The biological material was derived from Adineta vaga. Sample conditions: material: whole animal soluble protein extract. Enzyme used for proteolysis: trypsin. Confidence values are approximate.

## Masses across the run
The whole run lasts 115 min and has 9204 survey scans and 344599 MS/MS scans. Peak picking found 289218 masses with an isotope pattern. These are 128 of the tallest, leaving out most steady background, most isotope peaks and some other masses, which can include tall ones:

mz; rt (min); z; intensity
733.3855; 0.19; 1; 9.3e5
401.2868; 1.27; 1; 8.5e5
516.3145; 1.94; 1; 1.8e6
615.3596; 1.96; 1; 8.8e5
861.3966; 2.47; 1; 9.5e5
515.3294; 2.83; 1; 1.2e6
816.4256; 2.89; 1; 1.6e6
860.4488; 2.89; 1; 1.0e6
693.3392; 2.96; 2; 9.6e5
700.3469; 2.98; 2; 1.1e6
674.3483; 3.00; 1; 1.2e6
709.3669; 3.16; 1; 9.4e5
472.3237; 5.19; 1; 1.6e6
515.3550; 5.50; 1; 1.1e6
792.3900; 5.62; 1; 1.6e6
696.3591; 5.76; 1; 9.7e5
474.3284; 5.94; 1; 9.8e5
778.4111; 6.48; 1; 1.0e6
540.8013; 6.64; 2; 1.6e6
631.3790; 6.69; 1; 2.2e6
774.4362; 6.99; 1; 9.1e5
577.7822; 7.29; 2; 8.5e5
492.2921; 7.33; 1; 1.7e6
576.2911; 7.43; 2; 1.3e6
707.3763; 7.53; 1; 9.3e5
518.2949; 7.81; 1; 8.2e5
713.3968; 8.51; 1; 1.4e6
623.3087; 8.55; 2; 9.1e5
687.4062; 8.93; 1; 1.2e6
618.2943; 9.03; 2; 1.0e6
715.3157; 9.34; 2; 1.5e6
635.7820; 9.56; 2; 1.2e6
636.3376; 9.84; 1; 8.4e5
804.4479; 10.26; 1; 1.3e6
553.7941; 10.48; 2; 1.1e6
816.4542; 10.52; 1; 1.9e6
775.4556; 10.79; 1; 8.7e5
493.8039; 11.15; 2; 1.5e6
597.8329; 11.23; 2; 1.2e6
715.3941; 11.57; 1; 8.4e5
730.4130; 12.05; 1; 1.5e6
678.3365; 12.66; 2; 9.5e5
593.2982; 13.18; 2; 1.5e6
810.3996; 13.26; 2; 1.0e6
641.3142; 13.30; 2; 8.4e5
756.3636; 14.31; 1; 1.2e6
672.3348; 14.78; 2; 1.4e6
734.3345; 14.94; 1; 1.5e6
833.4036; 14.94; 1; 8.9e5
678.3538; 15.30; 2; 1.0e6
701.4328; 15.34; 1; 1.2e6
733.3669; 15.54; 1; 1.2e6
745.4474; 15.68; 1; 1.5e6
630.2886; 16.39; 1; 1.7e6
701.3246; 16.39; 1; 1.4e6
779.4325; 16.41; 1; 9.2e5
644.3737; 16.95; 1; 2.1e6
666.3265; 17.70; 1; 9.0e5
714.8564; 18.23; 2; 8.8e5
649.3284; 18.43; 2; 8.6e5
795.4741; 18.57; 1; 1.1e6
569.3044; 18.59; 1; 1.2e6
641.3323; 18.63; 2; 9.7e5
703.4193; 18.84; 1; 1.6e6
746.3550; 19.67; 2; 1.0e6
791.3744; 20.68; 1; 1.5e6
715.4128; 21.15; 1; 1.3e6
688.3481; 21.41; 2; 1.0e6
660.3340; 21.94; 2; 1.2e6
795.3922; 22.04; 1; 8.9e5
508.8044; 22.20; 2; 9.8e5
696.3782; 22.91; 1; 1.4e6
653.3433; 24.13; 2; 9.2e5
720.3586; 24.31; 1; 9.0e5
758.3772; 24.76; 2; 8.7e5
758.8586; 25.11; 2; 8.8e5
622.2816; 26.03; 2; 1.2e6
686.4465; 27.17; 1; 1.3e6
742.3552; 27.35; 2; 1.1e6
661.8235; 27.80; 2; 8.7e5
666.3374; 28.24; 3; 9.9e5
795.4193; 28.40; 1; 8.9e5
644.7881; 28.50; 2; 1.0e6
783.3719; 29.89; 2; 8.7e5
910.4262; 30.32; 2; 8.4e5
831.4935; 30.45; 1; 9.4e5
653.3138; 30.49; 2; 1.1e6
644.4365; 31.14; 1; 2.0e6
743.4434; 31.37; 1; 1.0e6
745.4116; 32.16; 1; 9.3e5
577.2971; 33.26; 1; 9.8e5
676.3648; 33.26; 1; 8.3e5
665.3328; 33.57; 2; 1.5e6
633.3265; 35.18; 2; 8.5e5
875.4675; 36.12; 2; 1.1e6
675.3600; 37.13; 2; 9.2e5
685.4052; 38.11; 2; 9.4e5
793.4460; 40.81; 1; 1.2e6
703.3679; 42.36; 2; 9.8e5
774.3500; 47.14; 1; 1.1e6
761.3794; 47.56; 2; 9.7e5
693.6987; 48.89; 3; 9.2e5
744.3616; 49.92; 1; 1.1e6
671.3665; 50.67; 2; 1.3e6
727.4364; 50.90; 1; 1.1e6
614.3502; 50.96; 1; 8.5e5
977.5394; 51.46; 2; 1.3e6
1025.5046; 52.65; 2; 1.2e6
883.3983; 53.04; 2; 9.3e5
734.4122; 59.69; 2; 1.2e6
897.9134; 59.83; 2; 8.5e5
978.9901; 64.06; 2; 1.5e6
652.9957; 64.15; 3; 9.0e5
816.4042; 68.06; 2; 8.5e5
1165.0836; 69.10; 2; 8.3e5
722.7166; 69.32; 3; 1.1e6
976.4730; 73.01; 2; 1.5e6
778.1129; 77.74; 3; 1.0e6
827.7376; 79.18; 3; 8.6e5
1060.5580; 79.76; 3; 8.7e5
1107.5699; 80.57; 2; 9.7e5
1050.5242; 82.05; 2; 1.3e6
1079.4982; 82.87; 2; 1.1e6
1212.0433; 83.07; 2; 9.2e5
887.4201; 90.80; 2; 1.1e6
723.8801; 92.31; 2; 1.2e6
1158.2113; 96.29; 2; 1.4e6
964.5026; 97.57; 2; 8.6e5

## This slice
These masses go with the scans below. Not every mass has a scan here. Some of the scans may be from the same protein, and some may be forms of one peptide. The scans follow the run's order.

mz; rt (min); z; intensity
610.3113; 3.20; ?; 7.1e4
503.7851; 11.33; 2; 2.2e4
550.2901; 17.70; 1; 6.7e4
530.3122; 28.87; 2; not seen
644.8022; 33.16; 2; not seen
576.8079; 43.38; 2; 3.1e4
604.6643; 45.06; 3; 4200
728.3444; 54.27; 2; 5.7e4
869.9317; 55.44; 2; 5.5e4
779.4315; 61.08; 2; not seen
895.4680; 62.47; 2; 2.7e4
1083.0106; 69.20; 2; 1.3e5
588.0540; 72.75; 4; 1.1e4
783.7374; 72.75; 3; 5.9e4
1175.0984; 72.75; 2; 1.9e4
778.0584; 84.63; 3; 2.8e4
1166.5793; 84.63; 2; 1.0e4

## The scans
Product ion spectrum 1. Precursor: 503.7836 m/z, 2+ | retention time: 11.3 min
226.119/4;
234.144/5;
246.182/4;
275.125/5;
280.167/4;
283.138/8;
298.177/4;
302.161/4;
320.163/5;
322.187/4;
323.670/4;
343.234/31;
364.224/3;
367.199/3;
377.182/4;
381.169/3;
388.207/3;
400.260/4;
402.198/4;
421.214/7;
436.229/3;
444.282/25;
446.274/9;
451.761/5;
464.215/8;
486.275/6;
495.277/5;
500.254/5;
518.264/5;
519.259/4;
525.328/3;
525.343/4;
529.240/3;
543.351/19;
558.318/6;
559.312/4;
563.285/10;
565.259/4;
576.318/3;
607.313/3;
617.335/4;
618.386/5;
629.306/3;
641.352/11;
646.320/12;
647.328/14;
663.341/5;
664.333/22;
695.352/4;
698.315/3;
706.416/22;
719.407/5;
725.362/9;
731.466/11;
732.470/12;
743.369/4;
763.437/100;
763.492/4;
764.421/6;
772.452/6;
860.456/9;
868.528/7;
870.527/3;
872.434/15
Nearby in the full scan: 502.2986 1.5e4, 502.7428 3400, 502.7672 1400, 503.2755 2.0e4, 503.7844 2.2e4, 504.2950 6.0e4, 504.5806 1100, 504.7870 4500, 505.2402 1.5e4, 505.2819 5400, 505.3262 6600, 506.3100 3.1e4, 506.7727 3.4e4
Matches:
1. [Formyl]-SKGYVTPVK, probability 0.50
2. S[Formyl]KGYVTPVK, probability 0.35
Fragment matches for the first candidate: 246.182: y2 | 343.234: y3 | 444.282: y4 | 543.351: y5 | 706.416: y6 | 763.437: y7 | 446.274: y8 2+ | 464.215: b4 | 563.285: b5 | 664.333: b6 | 860.456: b8 | 525.343: y5-H2O | 226.119: b2-H2O | 283.138: b3-H2O | 646.320: b6-H2O | 743.369: b7-H2O | 280.167: internal VTP-H2O | 298.177: internal VTP | 320.163: internal GYV

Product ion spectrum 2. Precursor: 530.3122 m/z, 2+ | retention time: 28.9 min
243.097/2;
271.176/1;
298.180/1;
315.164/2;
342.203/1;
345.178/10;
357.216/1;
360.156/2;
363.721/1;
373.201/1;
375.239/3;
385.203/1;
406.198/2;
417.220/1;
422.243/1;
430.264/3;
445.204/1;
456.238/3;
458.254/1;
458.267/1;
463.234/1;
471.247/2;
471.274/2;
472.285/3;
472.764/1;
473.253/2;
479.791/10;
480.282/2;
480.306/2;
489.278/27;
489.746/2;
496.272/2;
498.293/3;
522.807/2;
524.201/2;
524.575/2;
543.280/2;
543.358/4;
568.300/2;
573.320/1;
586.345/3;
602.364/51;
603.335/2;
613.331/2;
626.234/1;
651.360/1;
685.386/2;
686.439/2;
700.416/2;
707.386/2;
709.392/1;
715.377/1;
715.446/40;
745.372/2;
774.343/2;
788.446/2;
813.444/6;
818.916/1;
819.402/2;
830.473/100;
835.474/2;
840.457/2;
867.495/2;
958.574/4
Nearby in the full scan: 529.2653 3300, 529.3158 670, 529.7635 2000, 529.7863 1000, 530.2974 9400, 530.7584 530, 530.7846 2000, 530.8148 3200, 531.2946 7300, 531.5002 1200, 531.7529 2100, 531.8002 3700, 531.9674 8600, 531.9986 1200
Matches:
1. TKDILNSLR, probability 0.99
Fragment matches: 375.239: y3 | 489.278: y4 | 602.364: y5 | 715.446: y6 | 830.473: y7 | 958.574: y8 | 479.791: y8 2+ | 345.178: b3 | 458.267: b4 | 685.386: b6 | 271.176: y2-NH3 | 471.274: y4-H2O | 813.444: y7-NH3 | 867.495: b8-H2O | 430.264: a4 | 342.203: internal DIL | 357.216: internal KDI

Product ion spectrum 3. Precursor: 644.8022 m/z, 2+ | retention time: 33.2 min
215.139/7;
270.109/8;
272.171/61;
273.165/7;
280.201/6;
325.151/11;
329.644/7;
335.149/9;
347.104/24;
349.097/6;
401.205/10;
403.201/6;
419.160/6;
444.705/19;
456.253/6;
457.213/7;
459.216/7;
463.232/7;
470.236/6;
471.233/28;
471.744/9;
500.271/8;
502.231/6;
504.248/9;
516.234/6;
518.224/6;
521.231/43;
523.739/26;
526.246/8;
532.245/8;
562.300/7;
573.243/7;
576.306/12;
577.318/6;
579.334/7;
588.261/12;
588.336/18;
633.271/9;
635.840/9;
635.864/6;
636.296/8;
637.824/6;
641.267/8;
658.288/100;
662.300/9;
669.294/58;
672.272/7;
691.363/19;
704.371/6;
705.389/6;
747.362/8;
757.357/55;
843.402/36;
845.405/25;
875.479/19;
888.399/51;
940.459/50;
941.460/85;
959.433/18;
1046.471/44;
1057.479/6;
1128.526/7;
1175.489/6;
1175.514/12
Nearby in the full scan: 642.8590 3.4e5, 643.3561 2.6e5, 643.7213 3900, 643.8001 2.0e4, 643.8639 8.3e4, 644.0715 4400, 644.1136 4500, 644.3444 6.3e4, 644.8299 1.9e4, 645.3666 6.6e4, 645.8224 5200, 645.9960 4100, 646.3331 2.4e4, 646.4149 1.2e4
Matches:
1. LESAMVHWC[Carbamidomethyl]R, probability 0.99
Fragment matches: 335.149: y2 | 521.231: y3 | 658.288: y4 | 757.357: y5 | 888.399: y6 | 444.705: y6 2+ | 959.433: y7 | 1046.471: y8 | 523.739: y8 2+ | 1175.514: y9 | 588.261: y9 2+ | 401.205: b4 | 532.245: b5 | 641.267: y4-NH3 | 215.139: a2 | 504.248: a5 | 419.160: internal ESAM

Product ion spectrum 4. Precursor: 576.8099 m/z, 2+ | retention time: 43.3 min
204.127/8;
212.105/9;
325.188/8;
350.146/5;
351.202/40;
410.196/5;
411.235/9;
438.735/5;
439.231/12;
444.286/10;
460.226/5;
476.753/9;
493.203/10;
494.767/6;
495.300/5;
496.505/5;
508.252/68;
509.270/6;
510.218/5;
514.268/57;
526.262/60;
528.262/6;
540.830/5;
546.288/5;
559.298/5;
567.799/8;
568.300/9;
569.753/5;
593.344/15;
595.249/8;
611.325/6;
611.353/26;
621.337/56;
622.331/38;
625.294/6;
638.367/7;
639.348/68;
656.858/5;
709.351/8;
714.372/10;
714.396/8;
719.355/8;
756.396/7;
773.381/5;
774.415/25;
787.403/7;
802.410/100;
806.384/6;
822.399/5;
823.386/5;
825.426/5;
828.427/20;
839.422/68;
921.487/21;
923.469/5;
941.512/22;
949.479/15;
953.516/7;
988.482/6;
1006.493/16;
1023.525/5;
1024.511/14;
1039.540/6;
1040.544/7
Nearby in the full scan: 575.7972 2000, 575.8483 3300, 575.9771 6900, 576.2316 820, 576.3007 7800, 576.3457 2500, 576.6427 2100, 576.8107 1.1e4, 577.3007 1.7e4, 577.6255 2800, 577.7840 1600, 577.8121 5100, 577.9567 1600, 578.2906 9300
Matches:
1. QT[Dehydrated]LNSIYFGK, probability 0.90
Fragment matches: 351.202: y3 | 514.268: y4 | 828.427: y7 | 941.512: y8 | 212.105: b2 | 325.188: b3 | 439.231: b4 | 526.262: b5 | 639.348: b6 | 802.410: b7 | 949.479: b8 | 1006.493: b9 | 508.252: b5-H2O | 621.337: b6-H2O | 988.482: b9-H2O | 411.235: a4 | 611.353: a6 | 774.415: a7 | 921.487: a8 | 567.799: precursor-H2O 2+ | 568.300: precursor-NH3 2+

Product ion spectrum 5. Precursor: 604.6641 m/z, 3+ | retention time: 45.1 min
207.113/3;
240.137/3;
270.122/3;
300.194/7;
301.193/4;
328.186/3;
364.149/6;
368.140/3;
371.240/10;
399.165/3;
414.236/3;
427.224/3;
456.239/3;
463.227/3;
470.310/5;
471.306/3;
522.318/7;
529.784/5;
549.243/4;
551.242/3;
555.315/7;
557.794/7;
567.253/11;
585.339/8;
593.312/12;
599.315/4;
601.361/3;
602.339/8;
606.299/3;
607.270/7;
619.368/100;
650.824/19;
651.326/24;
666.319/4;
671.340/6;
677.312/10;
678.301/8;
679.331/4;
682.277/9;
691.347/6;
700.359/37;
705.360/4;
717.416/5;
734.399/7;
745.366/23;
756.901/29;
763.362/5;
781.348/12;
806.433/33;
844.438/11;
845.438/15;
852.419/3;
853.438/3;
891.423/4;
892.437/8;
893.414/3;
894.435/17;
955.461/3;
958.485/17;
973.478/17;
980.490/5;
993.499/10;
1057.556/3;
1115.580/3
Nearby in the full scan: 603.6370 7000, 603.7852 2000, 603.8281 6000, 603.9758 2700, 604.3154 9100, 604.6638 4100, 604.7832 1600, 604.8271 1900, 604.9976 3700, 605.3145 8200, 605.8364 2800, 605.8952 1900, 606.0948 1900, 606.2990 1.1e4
Matches:
1. SLVIVDAGVSHDPPHIR, probability 0.99
Fragment matches: 522.318: y4 | 619.368: y5 | 734.399: y6 | 958.485: y8 | 1057.556: y9 | 557.794: y10 2+ | 593.312: y11 2+ | 650.824: y12 2+ | 700.359: y13 2+ | 756.901: y14 2+ | 806.433: y15 2+ | 300.194: b3 | 602.339: y5-NH3 | 853.438: y7-H2O | 427.224: y7-H2O 2+ | 691.347: y13-H2O 2+ | 328.186: internal IVD | 651.326: y12 2+ iso1

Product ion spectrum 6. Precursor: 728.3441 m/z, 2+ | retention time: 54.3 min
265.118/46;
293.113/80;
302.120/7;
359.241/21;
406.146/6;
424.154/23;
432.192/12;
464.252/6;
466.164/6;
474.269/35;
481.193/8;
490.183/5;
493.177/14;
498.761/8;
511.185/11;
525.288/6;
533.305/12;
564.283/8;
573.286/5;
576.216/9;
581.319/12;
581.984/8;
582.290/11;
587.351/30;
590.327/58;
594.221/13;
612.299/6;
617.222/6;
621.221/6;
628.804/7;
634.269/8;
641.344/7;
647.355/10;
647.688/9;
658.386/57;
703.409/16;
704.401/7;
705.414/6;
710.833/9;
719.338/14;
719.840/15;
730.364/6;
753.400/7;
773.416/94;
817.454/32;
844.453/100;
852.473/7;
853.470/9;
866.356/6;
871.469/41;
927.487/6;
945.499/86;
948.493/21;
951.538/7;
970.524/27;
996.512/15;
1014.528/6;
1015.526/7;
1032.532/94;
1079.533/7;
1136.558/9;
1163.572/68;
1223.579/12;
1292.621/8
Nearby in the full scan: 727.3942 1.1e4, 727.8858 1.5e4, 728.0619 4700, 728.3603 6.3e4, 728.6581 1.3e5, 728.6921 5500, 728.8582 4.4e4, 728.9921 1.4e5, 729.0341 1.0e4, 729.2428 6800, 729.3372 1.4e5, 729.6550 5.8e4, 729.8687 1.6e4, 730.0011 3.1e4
Matches:
1. TMSGMMNLGGSLTR, probability 0.99
Fragment matches: 533.305: y5 | 590.327: y6 | 703.409: y7 | 817.454: y8 | 948.493: y9 | 1079.533: y10 | 1136.558: y11 | 1223.579: y12 | 612.299: y12 2+ | 866.356: b8 | 302.120: b3-H2O | 490.183: b5-H2O | 621.221: b6-H2O | 719.338: precursor-H2O 2+ | 719.840: precursor-H2O 2+ iso1

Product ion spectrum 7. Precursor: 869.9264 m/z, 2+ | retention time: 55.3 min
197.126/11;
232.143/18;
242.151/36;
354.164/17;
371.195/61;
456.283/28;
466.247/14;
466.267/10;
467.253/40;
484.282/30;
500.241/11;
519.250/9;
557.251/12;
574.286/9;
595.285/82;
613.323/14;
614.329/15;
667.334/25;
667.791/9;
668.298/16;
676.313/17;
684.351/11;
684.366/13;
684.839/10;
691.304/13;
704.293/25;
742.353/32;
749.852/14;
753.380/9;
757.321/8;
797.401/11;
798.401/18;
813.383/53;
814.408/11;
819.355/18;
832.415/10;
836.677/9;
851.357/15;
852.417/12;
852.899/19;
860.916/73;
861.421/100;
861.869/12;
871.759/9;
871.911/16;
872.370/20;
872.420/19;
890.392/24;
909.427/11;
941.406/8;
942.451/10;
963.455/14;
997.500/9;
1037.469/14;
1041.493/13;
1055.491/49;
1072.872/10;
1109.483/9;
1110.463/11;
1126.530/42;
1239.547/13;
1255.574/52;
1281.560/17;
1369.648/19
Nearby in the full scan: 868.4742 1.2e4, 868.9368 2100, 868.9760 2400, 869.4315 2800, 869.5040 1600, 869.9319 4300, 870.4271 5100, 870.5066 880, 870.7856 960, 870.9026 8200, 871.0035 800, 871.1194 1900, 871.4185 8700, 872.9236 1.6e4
Matches:
1. QLEIEANQAFEQYR, probability 0.99
Fragment matches: 466.247: y3 | 595.285: y4 | 742.353: y5 | 813.383: y6 | 1055.491: y8 | 1126.530: y9 | 1255.574: y10 | 684.839: y11 2+ | 242.151: b2 | 371.195: b3 | 484.282: b4 | 613.323: b5 | 684.351: b6 | 798.401: b7 | 997.500: b9 | 1037.469: y8-H2O | 519.250: y8-H2O 2+ | 676.313: y11-NH3 2+ | 354.164: b3-NH3 | 466.267: b4-H2O | 467.253: b4-NH3 | 667.334: b6-NH3 | 909.427: b8-NH3 | 456.283: a4 | 860.916: precursor-H2O 2+ | 861.421: precursor-NH3 2+

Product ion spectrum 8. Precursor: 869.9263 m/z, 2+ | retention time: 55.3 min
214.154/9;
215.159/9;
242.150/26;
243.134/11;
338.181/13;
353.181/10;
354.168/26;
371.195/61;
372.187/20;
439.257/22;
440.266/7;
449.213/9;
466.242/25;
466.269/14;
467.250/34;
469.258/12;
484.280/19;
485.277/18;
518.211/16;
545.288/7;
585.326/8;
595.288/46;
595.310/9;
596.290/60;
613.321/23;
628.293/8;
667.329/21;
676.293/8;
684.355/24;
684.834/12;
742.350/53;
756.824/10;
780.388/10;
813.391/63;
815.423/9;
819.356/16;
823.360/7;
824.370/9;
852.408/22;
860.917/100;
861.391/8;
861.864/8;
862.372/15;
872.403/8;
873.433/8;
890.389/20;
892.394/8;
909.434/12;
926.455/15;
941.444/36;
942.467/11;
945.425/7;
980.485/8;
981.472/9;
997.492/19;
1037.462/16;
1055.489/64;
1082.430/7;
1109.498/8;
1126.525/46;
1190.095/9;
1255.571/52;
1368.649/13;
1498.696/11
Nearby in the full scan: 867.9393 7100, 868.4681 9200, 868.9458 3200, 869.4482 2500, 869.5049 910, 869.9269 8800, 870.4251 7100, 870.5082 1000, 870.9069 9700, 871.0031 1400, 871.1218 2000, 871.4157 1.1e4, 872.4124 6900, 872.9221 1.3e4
Same precursor as scan 7 and at about the same time. The peaks in common include scan 7's y3, y4, y5, y6, y8, y9, y10 and y11 2+.
Matches:
1. QLEIEANQAFEQYR, probability 0.99
Fragment matches: 338.181: y2 | 466.242: y3 | 595.288: y4 | 742.350: y5 | 813.391: y6 | 941.444: y7 | 1055.489: y8 | 1126.525: y9 | 1255.571: y10 | 628.293: y10 2+ | 1368.649: y11 | 684.834: y11 2+ | 242.150: b2 | 371.195: b3 | 484.280: b4 | 613.321: b5 | 684.355: b6 | 926.455: b8 | 997.492: b9 | 449.213: y3-NH3 | 1037.462: y8-H2O | 1109.498: y9-NH3 | 353.181: b3-H2O | 354.168: b3-NH3 | 466.269: b4-H2O | 467.250: b4-NH3 | 595.310: b5-H2O | 596.290: b5-NH3 | 667.329: b6-NH3 | 780.388: b7-H2O | 909.434: b8-NH3 | 980.485: b9-NH3 | 214.154: a2 | 585.326: a5 | 860.917: precursor-H2O 2+ | 243.134: internal LE

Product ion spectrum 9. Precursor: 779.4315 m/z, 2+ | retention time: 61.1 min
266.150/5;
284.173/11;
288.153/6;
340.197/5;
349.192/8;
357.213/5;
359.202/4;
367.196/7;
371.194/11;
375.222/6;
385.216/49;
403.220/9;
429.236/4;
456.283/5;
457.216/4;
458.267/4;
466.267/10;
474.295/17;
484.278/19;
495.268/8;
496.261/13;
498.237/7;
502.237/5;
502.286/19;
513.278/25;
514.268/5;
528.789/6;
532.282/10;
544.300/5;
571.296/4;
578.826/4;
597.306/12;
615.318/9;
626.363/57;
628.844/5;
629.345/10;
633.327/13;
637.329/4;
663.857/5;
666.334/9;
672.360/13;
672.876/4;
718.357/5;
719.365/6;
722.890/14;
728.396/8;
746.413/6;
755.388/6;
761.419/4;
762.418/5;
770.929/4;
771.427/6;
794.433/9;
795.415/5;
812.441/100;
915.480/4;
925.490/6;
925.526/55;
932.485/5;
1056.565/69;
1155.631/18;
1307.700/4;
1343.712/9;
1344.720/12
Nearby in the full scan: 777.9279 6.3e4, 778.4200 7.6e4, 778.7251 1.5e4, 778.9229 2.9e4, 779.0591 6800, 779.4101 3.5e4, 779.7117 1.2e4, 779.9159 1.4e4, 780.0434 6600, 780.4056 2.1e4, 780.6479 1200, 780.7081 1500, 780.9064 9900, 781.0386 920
Matches:
1. LTSTVMLWLQTHK, probability 0.99
Fragment matches: 284.173: y2 | 385.216: y3 | 513.278: y4 | 626.363: y5 | 812.441: y6 | 925.526: y7 | 1056.565: y8 | 528.789: y8 2+ | 1155.631: y9 | 628.844: y10 2+ | 1343.712: y11 | 672.360: y11 2+ | 722.890: y12 2+ | 403.220: b4 | 502.286: b5 | 633.327: b6 | 746.413: b7 | 932.485: b8 | 495.268: y4-H2O | 794.433: y6-H2O | 795.415: y6-NH3 | 484.278: b5-H2O | 615.318: b6-H2O | 728.396: b7-H2O | 375.222: a4 | 474.295: a5 | 288.153: internal STV | 1344.720: y11 iso1

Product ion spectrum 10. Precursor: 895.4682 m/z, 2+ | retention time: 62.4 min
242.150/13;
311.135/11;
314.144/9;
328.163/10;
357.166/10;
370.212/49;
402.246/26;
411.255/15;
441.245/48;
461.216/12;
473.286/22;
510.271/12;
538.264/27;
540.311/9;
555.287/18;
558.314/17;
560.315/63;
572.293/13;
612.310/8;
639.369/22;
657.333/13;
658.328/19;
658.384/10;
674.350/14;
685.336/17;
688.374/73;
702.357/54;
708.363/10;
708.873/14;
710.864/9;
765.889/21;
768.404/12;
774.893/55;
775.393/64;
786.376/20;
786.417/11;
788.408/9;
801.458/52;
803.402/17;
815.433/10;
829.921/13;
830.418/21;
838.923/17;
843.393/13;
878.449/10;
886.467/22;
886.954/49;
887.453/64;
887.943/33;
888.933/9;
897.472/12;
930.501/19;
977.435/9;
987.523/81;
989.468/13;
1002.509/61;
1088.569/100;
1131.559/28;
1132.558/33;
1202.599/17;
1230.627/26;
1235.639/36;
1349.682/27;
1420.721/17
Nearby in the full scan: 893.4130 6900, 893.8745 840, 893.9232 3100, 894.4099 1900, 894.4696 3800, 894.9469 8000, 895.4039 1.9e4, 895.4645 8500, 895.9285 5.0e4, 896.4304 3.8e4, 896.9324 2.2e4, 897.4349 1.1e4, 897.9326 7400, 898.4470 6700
Matches:
1. LQQANFTGELQSALNR, probability 0.99
Fragment matches: 402.246: y3 | 473.286: y4 | 560.315: y5 | 688.374: y6 | 801.458: y7 | 930.501: y8 | 987.523: y9 | 1088.569: y10 | 1235.639: y11 | 1349.682: y12 | 1420.721: y13 | 710.864: y13 2+ | 774.893: y14 2+ | 838.923: y15 2+ | 242.150: b2 | 370.212: b3 | 441.245: b4 | 555.287: b5 | 702.357: b6 | 803.402: b7 | 989.468: b9 | 765.889: y14-H2O 2+ | 829.921: y15-H2O 2+ | 538.264: b5-NH3 | 685.336: b6-NH3 | 786.376: b7-NH3 | 843.393: b8-NH3 | 886.467: precursor-H2O 2+ | 886.954: precursor-NH3 2+ | 314.144: internal QAN | 328.163: internal QQA | 461.216: internal QANF | 775.393: y14 2+ iso1 | 830.418: y15-H2O 2+ iso1 | 887.453: precursor-NH3 2+ iso1
Further peaks fit a co-eluting peptide: TITLEVEPSDTIENVK, 2+, precursor 894.47. Ions: 558.314: b5 | 1002.509: y9 | 1131.559: y10 | 1230.627: y11

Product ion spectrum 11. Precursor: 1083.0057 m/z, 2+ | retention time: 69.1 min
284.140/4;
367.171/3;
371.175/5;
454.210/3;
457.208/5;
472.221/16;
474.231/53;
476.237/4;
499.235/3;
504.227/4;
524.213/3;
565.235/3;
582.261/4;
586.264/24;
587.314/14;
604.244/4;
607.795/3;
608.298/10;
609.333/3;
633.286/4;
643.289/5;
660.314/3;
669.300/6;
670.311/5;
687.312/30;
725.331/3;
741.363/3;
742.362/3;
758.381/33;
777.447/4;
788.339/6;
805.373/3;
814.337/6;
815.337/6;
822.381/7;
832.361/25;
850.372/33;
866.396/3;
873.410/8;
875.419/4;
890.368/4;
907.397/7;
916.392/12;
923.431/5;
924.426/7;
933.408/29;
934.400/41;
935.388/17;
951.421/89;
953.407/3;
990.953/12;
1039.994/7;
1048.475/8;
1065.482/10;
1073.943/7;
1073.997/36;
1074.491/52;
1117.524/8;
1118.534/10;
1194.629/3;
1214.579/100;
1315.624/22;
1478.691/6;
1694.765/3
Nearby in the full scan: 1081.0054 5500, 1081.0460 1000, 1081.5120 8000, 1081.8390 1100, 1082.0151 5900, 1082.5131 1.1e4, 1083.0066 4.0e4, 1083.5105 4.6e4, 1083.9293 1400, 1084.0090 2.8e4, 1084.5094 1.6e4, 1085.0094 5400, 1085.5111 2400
Matches:
1. SPWTNTYTPPFDGNLPSDR, probability 0.99
Fragment matches: 474.231: y4 | 587.314: y5 | 758.381: y7 | 873.410: y8 | 1117.524: y10 | 1214.579: y11 | 607.795: y11 2+ | 1315.624: y12 | 1478.691: y13 | 990.953: y17 2+ | 371.175: b3 | 472.221: b4 | 586.264: b5 | 687.312: b6 | 850.372: b7 | 951.421: b8 | 1048.475: b9 | 457.208: y4-NH3 | 741.363: y7-NH3 | 454.210: b4-H2O | 669.300: b6-H2O | 832.361: b7-H2O | 933.408: b8-H2O | 934.400: b8-NH3 | 822.381: a7 | 923.431: a8 | 1073.997: precursor-H2O 2+ | 1074.491: precursor-NH3 2+ | 284.140: internal PW | 1118.534: y10 iso1

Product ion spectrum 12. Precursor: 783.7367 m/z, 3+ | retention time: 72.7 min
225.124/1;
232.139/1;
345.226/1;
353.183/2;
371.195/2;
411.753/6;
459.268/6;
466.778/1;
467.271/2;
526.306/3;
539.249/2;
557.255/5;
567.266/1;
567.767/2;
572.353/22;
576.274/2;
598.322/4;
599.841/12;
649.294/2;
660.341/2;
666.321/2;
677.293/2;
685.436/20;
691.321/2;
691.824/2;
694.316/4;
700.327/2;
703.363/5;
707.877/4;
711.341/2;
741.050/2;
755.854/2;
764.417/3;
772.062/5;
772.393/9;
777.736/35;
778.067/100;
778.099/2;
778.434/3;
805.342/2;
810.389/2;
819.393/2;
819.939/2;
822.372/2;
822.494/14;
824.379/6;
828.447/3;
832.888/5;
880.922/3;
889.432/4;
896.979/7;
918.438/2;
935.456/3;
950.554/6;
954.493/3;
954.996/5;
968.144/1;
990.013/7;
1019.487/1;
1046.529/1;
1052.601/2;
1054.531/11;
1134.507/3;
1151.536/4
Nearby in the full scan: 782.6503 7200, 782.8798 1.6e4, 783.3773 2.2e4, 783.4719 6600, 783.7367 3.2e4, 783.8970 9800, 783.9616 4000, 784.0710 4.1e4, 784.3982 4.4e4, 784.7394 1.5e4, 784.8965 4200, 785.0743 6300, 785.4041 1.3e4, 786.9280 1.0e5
Matches:
1. QLEADHQITDFTQHIINIGR, probability 0.99
Fragment matches: 232.139: y2 | 345.226: y3 | 459.268: y4 | 572.353: y5 | 685.436: y6 | 822.494: y7 | 411.753: y7 2+ | 950.554: y8 | 526.306: y9 2+ | 599.841: y10 2+ | 707.877: y12 2+ | 764.417: y13 2+ | 828.447: y14 2+ | 896.979: y15 2+ | 954.493: y16 2+ | 990.013: y17 2+ | 660.341: y17 3+ | 1054.531: y18 2+ | 741.050: y19 3+ | 371.195: b3 | 557.255: b5 | 694.316: b6 | 822.372: b7 | 935.456: b8 | 1151.536: b10 | 576.274: b10 2+ | 700.327: b12 2+ | 832.888: b14 2+ | 889.432: b15 2+ | 467.271: y8-NH3 2+ | 819.939: y14-NH3 2+ | 225.124: b2-NH3 | 353.183: b3-H2O | 539.249: b5-H2O | 677.293: b6-NH3 | 805.342: b7-NH3 | 918.438: b8-NH3 | 1019.487: b9-NH3 | 1134.507: b10-NH3 | 567.266: b10-H2O 2+ | 691.321: b12-H2O 2+ | 755.854: b13-NH3 2+ | 824.379: b14-NH3 2+ | 880.922: b15-NH3 2+ | 666.321: a6 | 777.736: precursor-H2O 3+ | 778.067: precursor-NH3 3+ | 691.824: b12-H2O 2+ iso1 | 954.996: y16 2+ iso1

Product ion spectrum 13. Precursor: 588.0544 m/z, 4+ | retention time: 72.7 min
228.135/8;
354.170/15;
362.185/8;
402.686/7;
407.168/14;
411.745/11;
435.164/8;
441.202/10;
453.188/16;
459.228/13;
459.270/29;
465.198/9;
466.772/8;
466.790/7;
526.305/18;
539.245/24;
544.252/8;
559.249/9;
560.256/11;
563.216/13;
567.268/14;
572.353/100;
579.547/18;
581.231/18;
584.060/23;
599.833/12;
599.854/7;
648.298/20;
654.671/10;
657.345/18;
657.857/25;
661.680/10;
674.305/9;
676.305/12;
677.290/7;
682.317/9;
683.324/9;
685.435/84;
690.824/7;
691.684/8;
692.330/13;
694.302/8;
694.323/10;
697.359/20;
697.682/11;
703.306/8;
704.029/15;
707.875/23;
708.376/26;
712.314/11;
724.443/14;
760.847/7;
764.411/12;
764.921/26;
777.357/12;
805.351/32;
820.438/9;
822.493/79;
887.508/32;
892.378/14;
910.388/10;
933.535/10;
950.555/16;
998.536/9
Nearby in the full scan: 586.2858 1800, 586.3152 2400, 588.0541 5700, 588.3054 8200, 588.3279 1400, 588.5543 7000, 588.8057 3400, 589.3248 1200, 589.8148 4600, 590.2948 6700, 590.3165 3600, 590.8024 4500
The same neutral mass as scan 12, at another charge and at about the same time. The peaks in common include that scan's y6, y7, y7 2+, y8, y9 2+, y10 2+, y12 2+ and y13 2+.
Matches:
1. QLEADHQITDFTQHIINIGR, probability 0.99
Fragment matches: 459.270: y4 | 572.353: y5 | 685.435: y6 | 822.493: y7 | 411.745: y7 2+ | 950.555: y8 | 526.305: y9 2+ | 599.833: y10 2+ | 657.345: y11 2+ | 707.875: y12 2+ | 764.411: y13 2+ | 694.323: b6 | 933.535: y8-NH3 | 354.170: b3-NH3 | 539.245: b5-H2O | 676.305: b6-H2O | 677.290: b6-NH3 | 805.351: b7-NH3 | 402.686: b7-H2O 2+ | 459.228: b8-H2O 2+ | 567.268: b10-H2O 2+ | 228.135: internal IN | 465.198: internal TDFT | 708.376: y12 2+ iso1

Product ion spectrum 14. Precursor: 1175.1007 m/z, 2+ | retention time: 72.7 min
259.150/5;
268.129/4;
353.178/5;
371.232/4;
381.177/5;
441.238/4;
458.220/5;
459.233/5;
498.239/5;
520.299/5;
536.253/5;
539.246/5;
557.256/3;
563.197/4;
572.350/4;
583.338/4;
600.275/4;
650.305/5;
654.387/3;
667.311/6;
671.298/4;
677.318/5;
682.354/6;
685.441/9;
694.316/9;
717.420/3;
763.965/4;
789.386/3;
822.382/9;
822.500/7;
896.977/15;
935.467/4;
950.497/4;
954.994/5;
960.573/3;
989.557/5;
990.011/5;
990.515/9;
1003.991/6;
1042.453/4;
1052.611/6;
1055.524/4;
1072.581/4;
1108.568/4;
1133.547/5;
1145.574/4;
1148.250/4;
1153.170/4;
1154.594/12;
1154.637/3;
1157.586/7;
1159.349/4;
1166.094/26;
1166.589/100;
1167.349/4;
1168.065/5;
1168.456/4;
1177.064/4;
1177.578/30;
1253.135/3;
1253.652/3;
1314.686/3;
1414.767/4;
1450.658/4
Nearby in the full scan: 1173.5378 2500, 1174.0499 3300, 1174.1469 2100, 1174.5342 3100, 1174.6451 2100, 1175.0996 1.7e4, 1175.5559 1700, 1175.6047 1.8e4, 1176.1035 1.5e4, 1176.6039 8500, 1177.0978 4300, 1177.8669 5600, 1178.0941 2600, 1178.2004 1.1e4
Same neutral mass as scan 12, at another charge and at about the same time. Recurring here: scan 12's b6, b7, b8, y5, y6, y7, y15 2+ and y17 2+.
Matches:
1. QLEADHQITDFTQHIINIGR, probability 0.90
Fragment matches: 572.350: y5 | 685.441: y6 | 822.500: y7 | 1414.767: y12 | 896.977: y15 2+ | 990.011: y17 2+ | 557.256: b5 | 694.316: b6 | 822.382: b7 | 935.467: b8 | 353.178: b3-H2O | 539.246: b5-H2O | 1166.094: precursor-H2O 2+ | 1166.589: precursor-NH3 2+ | 990.515: y17 2+ iso1

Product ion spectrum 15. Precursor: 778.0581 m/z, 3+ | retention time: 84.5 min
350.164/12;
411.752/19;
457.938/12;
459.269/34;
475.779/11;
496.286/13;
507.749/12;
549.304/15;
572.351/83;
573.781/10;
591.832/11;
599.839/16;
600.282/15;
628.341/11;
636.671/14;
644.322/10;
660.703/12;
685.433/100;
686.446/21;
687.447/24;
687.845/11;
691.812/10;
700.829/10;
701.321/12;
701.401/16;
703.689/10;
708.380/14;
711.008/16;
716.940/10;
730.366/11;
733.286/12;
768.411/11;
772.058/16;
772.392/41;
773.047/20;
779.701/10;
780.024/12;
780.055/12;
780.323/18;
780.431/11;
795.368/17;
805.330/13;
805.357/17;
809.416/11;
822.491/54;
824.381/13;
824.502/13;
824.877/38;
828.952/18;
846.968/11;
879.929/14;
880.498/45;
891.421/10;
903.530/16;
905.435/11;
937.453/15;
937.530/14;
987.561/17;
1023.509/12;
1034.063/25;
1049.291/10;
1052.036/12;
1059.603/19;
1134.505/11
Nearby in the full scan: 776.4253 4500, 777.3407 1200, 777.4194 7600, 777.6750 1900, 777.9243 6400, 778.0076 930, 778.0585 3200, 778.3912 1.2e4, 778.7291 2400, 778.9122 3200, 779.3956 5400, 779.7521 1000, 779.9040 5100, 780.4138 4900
Relative to scan 14, the neutral mass is about 17.03 Da lighter. Recurring here: that scan's y5, y6 and y7. Shifted by that mass: that scan's b7 to 805.357.
Matches:
1. [Gln->pyro-Glu]-QLEADHQITDFTQHIINIGR, probability 0.90
Fragment matches: 459.269: y4 | 572.351: y5 | 685.433: y6 | 822.491: y7 | 411.752: y7 2+ | 475.779: y8 2+ | 599.839: y10 2+ | 805.357: b7 | 1134.505: b10 | 691.812: b12 2+ | 824.381: b14 2+ | 937.453: b16 2+ | 772.058: precursor-H2O 3+ | 772.392: precursor-NH3 3+

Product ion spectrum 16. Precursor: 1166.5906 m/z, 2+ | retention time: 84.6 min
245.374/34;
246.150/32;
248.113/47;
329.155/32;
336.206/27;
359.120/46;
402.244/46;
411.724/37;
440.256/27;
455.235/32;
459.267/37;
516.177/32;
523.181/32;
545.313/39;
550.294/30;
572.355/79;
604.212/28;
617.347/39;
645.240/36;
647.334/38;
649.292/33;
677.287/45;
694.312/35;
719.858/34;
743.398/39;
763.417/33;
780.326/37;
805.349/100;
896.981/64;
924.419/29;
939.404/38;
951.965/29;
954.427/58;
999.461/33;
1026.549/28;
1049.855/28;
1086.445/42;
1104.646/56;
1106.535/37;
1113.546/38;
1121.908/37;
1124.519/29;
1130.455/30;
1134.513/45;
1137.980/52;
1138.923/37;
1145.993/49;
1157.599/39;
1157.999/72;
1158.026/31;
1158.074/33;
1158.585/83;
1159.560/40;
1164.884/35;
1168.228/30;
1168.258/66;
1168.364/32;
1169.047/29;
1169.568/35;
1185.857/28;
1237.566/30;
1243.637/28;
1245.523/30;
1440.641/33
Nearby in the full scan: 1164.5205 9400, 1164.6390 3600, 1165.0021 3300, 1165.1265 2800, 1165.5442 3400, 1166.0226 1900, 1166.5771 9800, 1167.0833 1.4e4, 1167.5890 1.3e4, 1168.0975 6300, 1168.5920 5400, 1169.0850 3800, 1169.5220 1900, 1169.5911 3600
Same neutral mass as scan 15, at another charge and at about the same time. Shared peaks include scan 15's b7, b10, y4 and y5.
Matches:
1. [Gln->pyro-Glu]-QLEADHQITDFTQHIINIGR, probability 0.90
Fragment matches: 459.267: y4 | 572.355: y5 | 896.981: y15 2+ | 677.287: b6 | 805.349: b7 | 1134.513: b10 | 649.292: a6 | 1157.599: precursor-H2O 2+ | 1158.074: precursor-NH3 2+ | 1158.585: precursor-NH3 2+ iso1

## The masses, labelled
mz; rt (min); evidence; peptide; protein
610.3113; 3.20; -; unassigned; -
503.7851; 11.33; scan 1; [Formyl]-SKGYVTPVK (site uncertain); Cathepsin L1-like (A0A814K0S6)
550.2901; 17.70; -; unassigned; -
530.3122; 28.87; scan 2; TKDILNSLR; F-actin-capping protein subunit beta (A0A814RLR3)
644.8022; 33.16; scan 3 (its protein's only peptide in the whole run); LESAMVHWC[Carbamidomethyl]R; Uncharacterized protein (A0A815RSF2) (rests on one peptide)
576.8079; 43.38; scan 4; QT[Dehydrated]LNSIYFGK; F-actin-capping protein subunit beta (A0A814RLR3)
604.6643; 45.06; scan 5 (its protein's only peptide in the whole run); SLVIVDAGVSHDPPHIR; S-adenosyl-L-homocysteine hydrolase NAD binding domain-containing protein (A0A814X7D1) (rests on one peptide)
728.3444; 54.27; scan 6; TMSGMMNLGGSLTR; F-actin-capping protein subunit beta (A0A814RLR3)
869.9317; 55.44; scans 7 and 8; QLEIEANQAFEQYR; F-actin-capping protein subunit beta (A0A814RLR3)
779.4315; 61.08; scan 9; LTSTVMLWLQTHK; F-actin-capping protein subunit beta (A0A814RLR3)
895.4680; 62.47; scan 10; LQQANFTGELQSALNR; F-actin-capping protein subunit beta (A0A814RLR3)
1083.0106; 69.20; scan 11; SPWTNTYTPPFDGNLPSDR; F-actin-capping protein subunit beta (A0A814RLR3)
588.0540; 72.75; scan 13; QLEADHQITDFTQHIINIGR; F-actin-capping protein subunit beta (A0A814RLR3)
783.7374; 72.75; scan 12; QLEADHQITDFTQHIINIGR; F-actin-capping protein subunit beta (A0A814RLR3)
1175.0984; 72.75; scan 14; QLEADHQITDFTQHIINIGR; F-actin-capping protein subunit beta (A0A814RLR3)
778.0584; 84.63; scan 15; [Gln->pyro-Glu]-QLEADHQITDFTQHIINIGR; F-actin-capping protein subunit beta (A0A814RLR3)
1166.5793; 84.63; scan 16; [Gln->pyro-Glu]-QLEADHQITDFTQHIINIGR; F-actin-capping protein subunit beta (A0A814RLR3)

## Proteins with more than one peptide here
- Scans 2, 4, 6, 7, 8, 9, 10, 11, 12, 13, 14, 15 and 16: 8 peptides of F-actin-capping protein subunit beta (XAT740_LOCUS20140, A0A814RLR3, Adineta ricciae). These scans cover residues 288-306, 309-322, 383-429, 440-458 and 469-484 of its 489 residues.